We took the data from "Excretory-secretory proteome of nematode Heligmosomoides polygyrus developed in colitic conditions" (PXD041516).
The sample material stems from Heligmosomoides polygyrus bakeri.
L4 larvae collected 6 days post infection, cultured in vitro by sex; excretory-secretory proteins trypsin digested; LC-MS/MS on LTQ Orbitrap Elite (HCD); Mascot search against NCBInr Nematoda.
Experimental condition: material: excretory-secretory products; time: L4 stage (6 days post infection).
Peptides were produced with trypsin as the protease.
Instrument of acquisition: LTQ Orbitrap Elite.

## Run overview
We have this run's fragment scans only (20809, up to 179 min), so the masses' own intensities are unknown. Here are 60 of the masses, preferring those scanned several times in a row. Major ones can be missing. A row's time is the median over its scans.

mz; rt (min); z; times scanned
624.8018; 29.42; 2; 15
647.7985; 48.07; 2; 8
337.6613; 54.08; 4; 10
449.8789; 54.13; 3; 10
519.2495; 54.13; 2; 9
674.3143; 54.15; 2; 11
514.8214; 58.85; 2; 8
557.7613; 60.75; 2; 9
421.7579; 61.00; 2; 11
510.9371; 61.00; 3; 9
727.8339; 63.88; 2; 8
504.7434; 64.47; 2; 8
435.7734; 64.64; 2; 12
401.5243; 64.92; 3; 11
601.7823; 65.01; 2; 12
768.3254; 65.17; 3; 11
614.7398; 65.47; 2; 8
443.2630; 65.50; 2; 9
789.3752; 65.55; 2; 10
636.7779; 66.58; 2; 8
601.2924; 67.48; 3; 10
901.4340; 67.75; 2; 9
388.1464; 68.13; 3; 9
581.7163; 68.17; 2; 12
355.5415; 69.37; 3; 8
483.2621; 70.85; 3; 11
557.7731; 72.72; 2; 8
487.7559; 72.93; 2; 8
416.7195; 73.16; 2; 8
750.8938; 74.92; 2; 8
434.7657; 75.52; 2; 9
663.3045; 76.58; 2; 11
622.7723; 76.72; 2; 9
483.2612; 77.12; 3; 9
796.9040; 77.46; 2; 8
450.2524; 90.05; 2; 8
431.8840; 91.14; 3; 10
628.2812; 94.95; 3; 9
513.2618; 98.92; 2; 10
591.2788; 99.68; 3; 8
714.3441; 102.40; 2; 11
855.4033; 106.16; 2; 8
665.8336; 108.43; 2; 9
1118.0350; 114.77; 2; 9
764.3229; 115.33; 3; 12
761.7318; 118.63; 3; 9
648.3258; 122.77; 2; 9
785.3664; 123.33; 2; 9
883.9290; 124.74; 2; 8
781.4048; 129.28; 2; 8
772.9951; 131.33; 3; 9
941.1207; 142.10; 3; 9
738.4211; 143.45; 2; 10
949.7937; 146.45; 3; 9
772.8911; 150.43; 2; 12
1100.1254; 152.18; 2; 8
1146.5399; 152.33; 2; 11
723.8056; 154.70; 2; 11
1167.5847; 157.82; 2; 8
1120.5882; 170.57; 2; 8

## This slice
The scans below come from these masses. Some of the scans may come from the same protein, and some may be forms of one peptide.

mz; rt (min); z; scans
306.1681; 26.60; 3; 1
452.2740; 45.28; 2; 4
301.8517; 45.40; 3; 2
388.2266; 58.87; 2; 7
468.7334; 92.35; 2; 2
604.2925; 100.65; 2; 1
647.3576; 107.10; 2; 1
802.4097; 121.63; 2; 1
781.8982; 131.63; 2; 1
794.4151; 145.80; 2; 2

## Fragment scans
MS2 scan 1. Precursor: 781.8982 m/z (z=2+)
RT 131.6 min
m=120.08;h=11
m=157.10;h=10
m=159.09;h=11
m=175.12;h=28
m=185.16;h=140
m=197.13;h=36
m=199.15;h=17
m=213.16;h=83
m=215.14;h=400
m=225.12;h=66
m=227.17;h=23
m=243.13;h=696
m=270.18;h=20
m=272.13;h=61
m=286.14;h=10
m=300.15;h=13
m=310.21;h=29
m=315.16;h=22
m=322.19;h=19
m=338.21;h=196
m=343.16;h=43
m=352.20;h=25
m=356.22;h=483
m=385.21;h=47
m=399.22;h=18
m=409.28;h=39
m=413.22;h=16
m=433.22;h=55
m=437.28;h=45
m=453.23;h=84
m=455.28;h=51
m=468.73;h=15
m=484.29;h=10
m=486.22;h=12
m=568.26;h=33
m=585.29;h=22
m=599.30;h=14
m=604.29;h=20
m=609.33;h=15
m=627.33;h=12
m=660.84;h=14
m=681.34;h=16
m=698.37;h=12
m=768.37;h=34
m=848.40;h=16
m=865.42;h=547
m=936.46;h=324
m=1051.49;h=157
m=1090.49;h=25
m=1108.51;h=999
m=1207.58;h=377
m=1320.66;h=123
Peak labels: 175.12: y1 +R, 322.19: y2 +F, 453.23: y3 +M, 568.26: y4 +D, 681.34: y5 +L, 768.37: y6 +S, 865.42: y7 +P, 433.22: y7++, 936.46: y8 +A, 468.73: y8++, 1051.49: y9 +D, 1108.51: y10 +G, 1207.58: y11 +V, 604.29: y11++, 1320.66: y12 +L, 660.84: y12++, 243.13: b2 +Q[Deamidated]I, 356.22: b3 +L, 627.33: b6 +VGD, 698.37: b7 +A, 848.40: y7-NH3, 1090.49: y10-H2O, 225.12: b2-H2O, 338.21: b3-H2O, 437.28: b4-H2O, 609.33: b6-H2O, 215.14: a2, 213.16: int. LV, 270.18: int. LVG, 272.13: int. VGD, 343.16: int. VGDA, 385.21: int. LVGD, 120.08: imm. F
First choice: Q[Deamidated]ILVGDAPSLDMFR
Assignment confidence: confident
Alternatives: none close
Protein: Fatty-acid and retinol-binding protein 1 (Q962H2)

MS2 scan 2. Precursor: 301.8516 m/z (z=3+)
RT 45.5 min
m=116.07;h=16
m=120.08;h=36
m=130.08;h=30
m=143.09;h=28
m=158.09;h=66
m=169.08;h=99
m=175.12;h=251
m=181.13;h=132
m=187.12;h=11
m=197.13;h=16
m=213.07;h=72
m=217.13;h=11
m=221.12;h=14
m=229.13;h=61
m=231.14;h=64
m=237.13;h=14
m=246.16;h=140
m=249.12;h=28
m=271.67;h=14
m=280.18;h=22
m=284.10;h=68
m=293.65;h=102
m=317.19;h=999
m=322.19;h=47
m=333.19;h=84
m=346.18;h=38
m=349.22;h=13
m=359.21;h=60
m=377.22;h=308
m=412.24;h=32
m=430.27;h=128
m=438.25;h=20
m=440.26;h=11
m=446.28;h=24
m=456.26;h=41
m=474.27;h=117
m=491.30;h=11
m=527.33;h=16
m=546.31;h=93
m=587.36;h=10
Peak labels: 175.12: y1 +R, 246.16: y2 +A, 317.19: y3 +A, 430.27: y4 +I, 527.33: y5 +P, 377.22: b3 +KTF, 474.27: b4 +P, 587.36: b5 +I, 158.09: y1-NH3, 229.13: y2-NH3, 359.21: b3-H2O, 456.26: b4-H2O, 349.22: a3, 446.28: a4, 249.12: int. TF, 346.18: int. TFP, 120.08: imm. F
First choice: KTFPIAAR
Assignment confidence: confident
Alternatives: none close
Protein: Fatty-acid and retinol-binding protein 1 (Q962H2)

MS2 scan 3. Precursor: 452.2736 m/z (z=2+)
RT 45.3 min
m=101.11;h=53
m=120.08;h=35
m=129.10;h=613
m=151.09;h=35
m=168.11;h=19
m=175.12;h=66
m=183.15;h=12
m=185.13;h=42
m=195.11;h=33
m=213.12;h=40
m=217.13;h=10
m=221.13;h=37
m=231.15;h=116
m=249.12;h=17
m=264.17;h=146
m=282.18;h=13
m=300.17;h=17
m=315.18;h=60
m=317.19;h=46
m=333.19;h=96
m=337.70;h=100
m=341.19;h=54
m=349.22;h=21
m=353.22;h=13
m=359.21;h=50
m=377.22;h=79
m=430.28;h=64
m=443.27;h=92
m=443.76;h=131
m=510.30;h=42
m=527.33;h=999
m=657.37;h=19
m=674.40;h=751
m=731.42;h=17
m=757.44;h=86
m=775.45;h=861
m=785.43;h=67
The same neutral mass as scan 2, in a different charge state and at about the same time. The peaks in common include that scan's b3, y1, y3, y4 and y5.
Peak labels: 175.12: y1 +R, 317.19: y3 +AA, 430.28: y4 +I, 527.33: y5 +P, 264.17: y5++, 674.40: y6 +F, 337.70: y6++, 775.45: y7 +T, 377.22: b3 +KTF, 300.17: y3-NH3, 510.30: y5-NH3, 657.37: y6-NH3, 757.44: y7-H2O, 213.12: b2-NH3, 359.21: b3-H2O, 101.11: a1, 349.22: a3, 443.27: parent-H2O++, 443.76: parent-NH3++, 185.13: int. IA, 221.13: int. TF-CO, 249.12: int. TF, 282.18: int. PIA, 353.22: int. PIAA, 120.08: imm. F
First choice: KTFPIAAR
Assignment confidence: confident
Alternatives: none close
Protein: Fatty-acid and retinol-binding protein 1 (Q962H2)

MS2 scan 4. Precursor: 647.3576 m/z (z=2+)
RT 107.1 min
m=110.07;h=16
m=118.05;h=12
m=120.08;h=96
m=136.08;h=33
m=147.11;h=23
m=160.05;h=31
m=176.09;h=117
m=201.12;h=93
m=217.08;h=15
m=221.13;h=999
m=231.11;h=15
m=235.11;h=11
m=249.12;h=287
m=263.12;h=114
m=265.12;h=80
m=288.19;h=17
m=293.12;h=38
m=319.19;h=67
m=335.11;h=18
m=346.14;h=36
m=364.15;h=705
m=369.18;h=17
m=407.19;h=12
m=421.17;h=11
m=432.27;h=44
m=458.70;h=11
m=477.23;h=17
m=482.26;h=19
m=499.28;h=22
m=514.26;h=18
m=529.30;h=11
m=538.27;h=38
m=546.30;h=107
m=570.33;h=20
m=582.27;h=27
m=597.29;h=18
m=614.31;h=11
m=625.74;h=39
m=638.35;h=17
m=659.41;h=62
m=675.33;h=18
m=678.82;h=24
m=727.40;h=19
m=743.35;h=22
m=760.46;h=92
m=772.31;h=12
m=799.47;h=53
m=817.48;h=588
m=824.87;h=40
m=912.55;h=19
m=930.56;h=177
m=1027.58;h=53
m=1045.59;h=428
Peak labels: 147.11: y1 +K, 319.19: y3 +AT, 659.41: y6 +LNL, 760.46: y7 +T, 817.48: y8 +G, 930.56: y9 +L, 1045.59: y10 +D, 249.12: b2 +TF, 364.15: b3 +D, 477.23: b4 +L, 529.30: y5-NH3, 799.47: y8-H2O, 912.55: y9-H2O, 1027.58: y10-H2O, 346.14: b3-H2O, 221.13: a2, 638.35: parent-H2O++, 120.08: imm. F
First choice: TFDLGTLNLATK
Assignment confidence: possible
Alternatives: TFDIGTINLATK [possible]
Protein: Transthyretin-like family protein (HPBE_LOCUS11960, A0A3P7ZJD2)

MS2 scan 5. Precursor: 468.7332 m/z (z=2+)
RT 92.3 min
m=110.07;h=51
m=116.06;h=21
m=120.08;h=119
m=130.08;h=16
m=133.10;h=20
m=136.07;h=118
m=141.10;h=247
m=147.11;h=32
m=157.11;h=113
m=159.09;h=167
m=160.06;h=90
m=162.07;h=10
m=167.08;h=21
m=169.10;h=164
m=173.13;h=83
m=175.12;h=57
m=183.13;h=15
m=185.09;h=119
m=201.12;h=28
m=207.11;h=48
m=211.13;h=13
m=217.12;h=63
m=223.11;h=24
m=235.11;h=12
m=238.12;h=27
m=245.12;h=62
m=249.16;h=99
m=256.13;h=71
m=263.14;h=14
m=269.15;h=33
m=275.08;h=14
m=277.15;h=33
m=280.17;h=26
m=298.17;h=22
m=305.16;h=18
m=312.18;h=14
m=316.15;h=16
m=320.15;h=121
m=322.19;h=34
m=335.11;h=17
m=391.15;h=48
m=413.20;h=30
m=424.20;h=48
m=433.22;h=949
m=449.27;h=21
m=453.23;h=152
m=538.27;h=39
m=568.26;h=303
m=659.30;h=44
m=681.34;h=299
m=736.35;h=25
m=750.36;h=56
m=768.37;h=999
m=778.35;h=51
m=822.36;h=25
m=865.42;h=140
Against scan 1, this peptide measures about 626.33 Da lighter. Recurring here: that scan's y1, y2, y3, y4, y5, y6, y7 and y7++.
Peak labels: 175.12: y1 +R, 322.19: y2 +F, 453.23: y3 +M, 568.26: y4 +D, 681.34: y5 +L, 768.37: y6 +S, 865.42: y7 +P, 433.22: y7++, 169.10: b2 +AP, 256.13: b3 +S, 157.11: y1-H2O, 305.16: y2-NH3, 750.36: y6-H2O, 238.12: b3-H2O, 141.10: a2, 173.13: int. SL-CO, 201.12: int. SL, 316.15: int. SLD, 413.20: int. PSLD, 120.08: imm. F
First choice: APSLDMFR
Assignment confidence: confident
Alternatives: none close
Protein: Fatty-acid and retinol-binding protein 1 (Q962H2)

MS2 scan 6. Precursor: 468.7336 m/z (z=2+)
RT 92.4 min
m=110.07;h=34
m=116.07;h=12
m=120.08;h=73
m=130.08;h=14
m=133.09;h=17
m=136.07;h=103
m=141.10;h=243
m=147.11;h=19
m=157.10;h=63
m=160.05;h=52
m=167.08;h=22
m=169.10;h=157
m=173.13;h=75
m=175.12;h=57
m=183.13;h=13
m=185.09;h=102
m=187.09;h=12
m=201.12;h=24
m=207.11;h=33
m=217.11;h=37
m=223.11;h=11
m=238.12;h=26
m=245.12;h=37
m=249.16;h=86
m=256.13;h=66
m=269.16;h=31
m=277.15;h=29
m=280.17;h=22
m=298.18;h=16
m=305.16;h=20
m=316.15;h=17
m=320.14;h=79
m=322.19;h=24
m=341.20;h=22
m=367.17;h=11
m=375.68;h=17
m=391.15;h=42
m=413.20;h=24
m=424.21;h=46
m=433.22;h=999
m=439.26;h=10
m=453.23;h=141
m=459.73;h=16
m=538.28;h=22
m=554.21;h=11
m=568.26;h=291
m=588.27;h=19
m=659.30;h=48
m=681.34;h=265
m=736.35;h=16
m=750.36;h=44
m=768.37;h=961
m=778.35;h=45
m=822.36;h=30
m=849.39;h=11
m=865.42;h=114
Same precursor as scan 5 and at about the same time. Shared peaks include that scan's b2, b3, y3, y4, y5, y6, y7 and y7++.
Peak labels: 453.23: y3 +MFR, 568.26: y4 +D, 681.34: y5 +L, 768.37: y6 +S, 865.42: y7 +P, 433.22: y7++, 169.10: b2 +AP, 256.13: b3 +S, 305.16: y2-NH3, 750.36: y6-H2O, 375.68: y6-H2O++, 424.21: y7-H2O++, 238.12: b3-H2O, 141.10: a2, 459.73: parent-H2O++, 167.08: int. PS-H2O, 173.13: int. SL-CO, 185.09: int. PS, 201.12: int. SL, 280.17: int. PSL-H2O, 298.18: int. PSL, 316.15: int. SLD, 413.20: int. PSLD, 120.08: imm. F
First choice: APSLDMFR
Assignment confidence: confident
Alternatives: none close
Protein: Fatty-acid and retinol-binding protein 1 (Q962H2)

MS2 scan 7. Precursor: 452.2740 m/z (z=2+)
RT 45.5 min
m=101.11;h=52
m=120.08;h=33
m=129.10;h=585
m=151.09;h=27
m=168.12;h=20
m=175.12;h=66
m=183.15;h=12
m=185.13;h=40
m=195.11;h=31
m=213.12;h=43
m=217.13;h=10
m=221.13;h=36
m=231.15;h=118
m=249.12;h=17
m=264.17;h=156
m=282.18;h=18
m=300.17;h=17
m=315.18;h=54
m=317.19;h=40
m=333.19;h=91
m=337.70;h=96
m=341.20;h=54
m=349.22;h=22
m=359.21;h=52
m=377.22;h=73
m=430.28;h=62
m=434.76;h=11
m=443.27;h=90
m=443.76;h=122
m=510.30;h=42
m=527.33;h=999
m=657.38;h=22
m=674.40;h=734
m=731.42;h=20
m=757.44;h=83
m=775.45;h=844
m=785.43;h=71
Same neutral mass as scan 2, at another charge and at about the same time. Recurring here: that scan's b3, y1, y3, y4 and y5.
Peak labels: 175.12: y1 +R, 317.19: y3 +AA, 430.28: y4 +I, 527.33: y5 +P, 264.17: y5++, 674.40: y6 +F, 337.70: y6++, 775.45: y7 +T, 377.22: b3 +KTF, 300.17: y3-NH3, 510.30: y5-NH3, 657.38: y6-NH3, 757.44: y7-H2O, 213.12: b2-NH3, 359.21: b3-H2O, 101.11: a1, 349.22: a3, 443.27: parent-H2O++, 443.76: parent-NH3++, 185.13: int. IA, 221.13: int. TF-CO, 249.12: int. TF, 282.18: int. PIA, 120.08: imm. F
First choice: KTFPIAAR
Assignment confidence: confident
Alternatives: none close
Protein: Fatty-acid and retinol-binding protein 1 (Q962H2)

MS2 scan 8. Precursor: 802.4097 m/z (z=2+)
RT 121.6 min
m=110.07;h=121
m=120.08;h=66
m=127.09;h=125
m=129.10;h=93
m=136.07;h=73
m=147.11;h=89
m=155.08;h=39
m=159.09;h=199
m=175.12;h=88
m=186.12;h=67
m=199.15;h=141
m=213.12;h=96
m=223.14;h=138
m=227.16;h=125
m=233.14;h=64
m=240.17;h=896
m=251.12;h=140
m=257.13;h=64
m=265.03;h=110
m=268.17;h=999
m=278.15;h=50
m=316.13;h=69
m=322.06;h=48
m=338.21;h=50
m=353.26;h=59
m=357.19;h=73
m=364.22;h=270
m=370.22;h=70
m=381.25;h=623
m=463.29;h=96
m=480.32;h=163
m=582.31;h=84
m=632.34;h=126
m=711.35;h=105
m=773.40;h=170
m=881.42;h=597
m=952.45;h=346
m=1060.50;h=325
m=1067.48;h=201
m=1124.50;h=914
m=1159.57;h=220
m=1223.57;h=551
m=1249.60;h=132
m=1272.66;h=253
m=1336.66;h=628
Peak labels: 175.12: y1 +R, 881.42: y7, 952.45: y8 +A, 1067.48: y9 +D, 1124.50: y10 +G, 1223.57: y11 +V, 1336.66: y12 +L, 155.08: b1 +[Delta:H(2)C(2)]-Q, 268.17: b2 +I, 381.25: b3 +L, 480.32: b4 +V, 1060.50: y10-CH4SO, 1159.57: y11-CH4SO, 1272.66: y12-CH4SO, 364.22: b3-NH3, 463.29: b4-NH3, 127.09: a1, 240.17: a2, 353.26: a3, 120.08: imm. F
First choice: [Delta:H(2)C(2)]-QILVGDAPSLDM[Oxidation]FR
Assignment confidence: likely
Alternatives: [Delta:H(2)C(2)]-QILVGDAP[Oxidation]SLDMFR [unlikely]
Protein: Fatty-acid and retinol-binding protein 1 (Q962H2), if the peptide is right

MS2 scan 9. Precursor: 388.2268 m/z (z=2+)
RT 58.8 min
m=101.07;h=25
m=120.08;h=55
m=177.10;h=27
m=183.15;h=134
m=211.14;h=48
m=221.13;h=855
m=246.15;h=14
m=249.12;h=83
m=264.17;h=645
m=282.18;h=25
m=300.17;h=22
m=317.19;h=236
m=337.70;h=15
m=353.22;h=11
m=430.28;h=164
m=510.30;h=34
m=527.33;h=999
Relative to scan 3, the neutral mass is about 128.09 Da lighter. Recurring here: that scan's y3, y4, y5, y5++ and y6++. Moved by the same mass: scan 3's b3 to 249.12 (b2 here).
Peak labels: 246.15: y2 +AR, 317.19: y3 +A, 430.28: y4 +I, 527.33: y5 +P, 264.17: y5++, 337.70: y6++ +F, 249.12: b2 +TF, 300.17: y3-NH3, 510.30: y5-NH3, 221.13: a2, 183.15: int. PI-CO, 211.14: int. PI, 282.18: int. PIA, 353.22: int. PIAA, 120.08: imm. F
First choice: TFPIAAR
Assignment confidence: confident
Alternatives: none close
Protein: Fatty-acid and retinol-binding protein 1 (Q962H2)

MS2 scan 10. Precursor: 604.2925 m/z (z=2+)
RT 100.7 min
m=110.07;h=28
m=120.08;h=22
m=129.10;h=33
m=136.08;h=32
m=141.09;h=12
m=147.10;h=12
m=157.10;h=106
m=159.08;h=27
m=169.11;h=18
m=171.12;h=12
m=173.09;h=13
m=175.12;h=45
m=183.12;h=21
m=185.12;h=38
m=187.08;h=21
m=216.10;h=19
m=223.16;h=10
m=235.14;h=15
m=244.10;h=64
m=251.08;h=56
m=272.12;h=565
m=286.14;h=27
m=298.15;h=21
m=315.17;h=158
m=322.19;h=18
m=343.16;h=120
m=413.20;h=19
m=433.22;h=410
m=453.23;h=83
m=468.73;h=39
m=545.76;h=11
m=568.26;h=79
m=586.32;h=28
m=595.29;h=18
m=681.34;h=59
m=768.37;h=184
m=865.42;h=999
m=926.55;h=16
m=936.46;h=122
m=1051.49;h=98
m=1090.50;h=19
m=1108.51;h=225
Compared with scan 6, this peptide measures about 271.12 Da heavier. The peaks in common include that scan's y3, y4, y5, y6, y7 and y7++.
Peak labels: 175.12: y1 +R, 322.19: y2 +F, 453.23: y3 +M, 568.26: y4 +D, 681.34: y5 +L, 768.37: y6 +S, 865.42: y7 +P, 433.22: y7++, 936.46: y8 +A, 468.73: y8++, 1051.49: y9 +D, 1108.51: y10 +G, 157.10: b2 +VG, 272.12: b3 +D, 343.16: b4 +A, 1090.50: y10-H2O, 545.76: y10-H2O++, 129.10: a2, 315.17: a4, 595.29: parent-H2O++, 413.20: int. PSLD, 120.08: imm. F
First choice: VGDAPSLDMFR
Assignment confidence: confident
Alternatives: none close
Protein: Fatty-acid and retinol-binding protein 1 (Q962H2)

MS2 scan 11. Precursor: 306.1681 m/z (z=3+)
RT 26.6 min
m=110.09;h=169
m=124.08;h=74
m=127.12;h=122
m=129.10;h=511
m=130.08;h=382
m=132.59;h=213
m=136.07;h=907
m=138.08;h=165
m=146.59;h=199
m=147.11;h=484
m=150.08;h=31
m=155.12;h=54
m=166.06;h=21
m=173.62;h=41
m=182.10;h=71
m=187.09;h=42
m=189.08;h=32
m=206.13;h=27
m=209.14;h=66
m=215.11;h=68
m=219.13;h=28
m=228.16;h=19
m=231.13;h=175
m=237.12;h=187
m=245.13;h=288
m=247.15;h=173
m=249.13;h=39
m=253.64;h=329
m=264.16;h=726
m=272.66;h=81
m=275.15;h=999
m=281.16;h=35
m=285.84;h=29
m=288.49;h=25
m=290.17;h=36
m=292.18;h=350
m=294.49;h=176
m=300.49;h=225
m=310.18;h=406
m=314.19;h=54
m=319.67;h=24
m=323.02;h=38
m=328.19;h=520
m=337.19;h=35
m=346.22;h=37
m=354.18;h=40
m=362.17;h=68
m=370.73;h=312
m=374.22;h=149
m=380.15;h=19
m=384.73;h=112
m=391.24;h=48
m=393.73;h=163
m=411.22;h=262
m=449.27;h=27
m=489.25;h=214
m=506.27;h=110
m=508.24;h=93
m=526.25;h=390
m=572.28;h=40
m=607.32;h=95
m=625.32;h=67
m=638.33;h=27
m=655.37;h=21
Peak labels: 147.11: y1 +K, 310.18: y2 +Y, 411.22: y3 +T, 526.25: y4 +D, 625.32: y5 +V, 155.12: b1 +[Delta:H(2)C(2)]-K, 292.18: b2 +H, 146.59: b2++, 391.24: b3 +V, 506.27: b4 +D, 253.64: b4++, 607.32: b5 +T, 130.08: y1-NH3, 508.24: y4-H2O, 275.15: b2-NH3, 138.08: b2-NH3++, 374.22: b3-NH3, 489.25: b4-NH3, 245.13: b4-NH3++, 127.12: a1, 300.49: parent-NH3+++, 136.07: imm. Y
First choice: [Delta:H(2)C(2)]-KHVDTYK
Assignment confidence: probable
Alternatives: none close
Protein: Fatty-acid and retinol-binding protein 1 (Q962H2)

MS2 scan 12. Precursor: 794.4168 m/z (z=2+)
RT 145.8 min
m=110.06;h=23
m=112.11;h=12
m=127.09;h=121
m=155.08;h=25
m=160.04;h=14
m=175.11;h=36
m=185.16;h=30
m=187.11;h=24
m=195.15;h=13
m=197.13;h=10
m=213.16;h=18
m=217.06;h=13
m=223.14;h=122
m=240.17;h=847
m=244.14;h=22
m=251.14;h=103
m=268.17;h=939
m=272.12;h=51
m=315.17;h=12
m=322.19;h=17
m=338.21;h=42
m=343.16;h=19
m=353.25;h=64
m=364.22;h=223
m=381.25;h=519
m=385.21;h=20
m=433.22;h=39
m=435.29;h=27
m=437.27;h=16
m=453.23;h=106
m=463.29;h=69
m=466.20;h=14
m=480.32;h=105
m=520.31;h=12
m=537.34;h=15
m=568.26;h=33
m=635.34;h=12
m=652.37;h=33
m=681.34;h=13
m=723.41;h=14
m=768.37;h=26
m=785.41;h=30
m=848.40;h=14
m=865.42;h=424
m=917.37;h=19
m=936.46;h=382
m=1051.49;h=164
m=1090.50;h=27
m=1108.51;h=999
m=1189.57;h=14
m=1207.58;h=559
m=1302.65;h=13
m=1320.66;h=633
Relative to scan 1, the neutral mass is about 25.04 Da heavier. The peaks in common include that scan's y6, y7, y7++, y8, y9, y10, y11 and y12. Moved by the same mass: scan 1's b2 to 268.17, b3 to 381.25, b6 to 652.37, b7 to 723.41.
Peak labels: 322.19: y2 +FR, 453.23: y3 +M, 568.26: y4 +D, 681.34: y5 +L, 768.37: y6 +S, 865.42: y7 +P, 433.22: y7++, 936.46: y8 +A, 1051.49: y9 +D, 1108.51: y10 +G, 1207.58: y11 +V, 1320.66: y12 +L, 155.08: b1 +[Delta:H(2)C(2)]-Q, 268.17: b2 +I, 381.25: b3 +L, 480.32: b4 +V, 537.34: b5 +G, 652.37: b6 +D, 723.41: b7 +A, 848.40: y7-NH3, 1090.50: y10-H2O, 1189.57: y11-H2O, 1302.65: y12-H2O, 251.14: b2-NH3, 364.22: b3-NH3, 463.29: b4-NH3, 520.31: b5-NH3, 635.34: b6-NH3, 127.09: a1, 240.17: a2, 353.25: a3, 785.41: parent-H2O++, 185.16: int. LV-CO, 213.16: int. LV, 272.12: int. VGD, 343.16: int. VGDA, 385.21: int. LVGD
First choice: [Delta:H(2)C(2)]-QILVGDAPSLDMFR
Assignment confidence: possible
Alternatives: none close
Protein: Fatty-acid and retinol-binding protein 1 (Q962H2), if the peptide is right

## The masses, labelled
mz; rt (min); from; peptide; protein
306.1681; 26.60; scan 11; [Delta:H(2)C(2)]-KHVDTYK; Fatty-acid and retinol-binding protein 1 (Q962H2)
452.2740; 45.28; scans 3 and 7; KTFPIAAR; Fatty-acid and retinol-binding protein 1 (Q962H2)
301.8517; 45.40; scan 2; KTFPIAAR; Fatty-acid and retinol-binding protein 1 (Q962H2)
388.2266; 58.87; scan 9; TFPIAAR; Fatty-acid and retinol-binding protein 1 (Q962H2)
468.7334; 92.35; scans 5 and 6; APSLDMFR; Fatty-acid and retinol-binding protein 1 (Q962H2)
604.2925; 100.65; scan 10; VGDAPSLDMFR; Fatty-acid and retinol-binding protein 1 (Q962H2)
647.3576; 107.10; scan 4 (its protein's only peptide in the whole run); TFDLGTLNLATK (I or L uncertain); Transthyretin-like family protein (A0A3P7ZJD2) (rests on one peptide)
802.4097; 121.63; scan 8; [Delta:H(2)C(2)]-QILVGDAPSLDM[Oxidation]FR (uncertain); Fatty-acid and retinol-binding protein 1 (Q962H2), if the peptide is right
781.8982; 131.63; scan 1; Q[Deamidated]ILVGDAPSLDMFR; Fatty-acid and retinol-binding protein 1 (Q962H2)
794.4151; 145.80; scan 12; [Delta:H(2)C(2)]-QILVGDAPSLDMFR (uncertain); Fatty-acid and retinol-binding protein 1 (Q962H2), if the peptide is right

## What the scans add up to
- Scans 1, 2, 3, 5, 6, 7, 9, 10 and 11: 6 peptides of Fatty-acid and retinol-binding protein 1 (Q962H2). These scans cover residues 118-131, 136-142 and 154-161 of its 170 residues. Scans 8 and 12 may belong here too.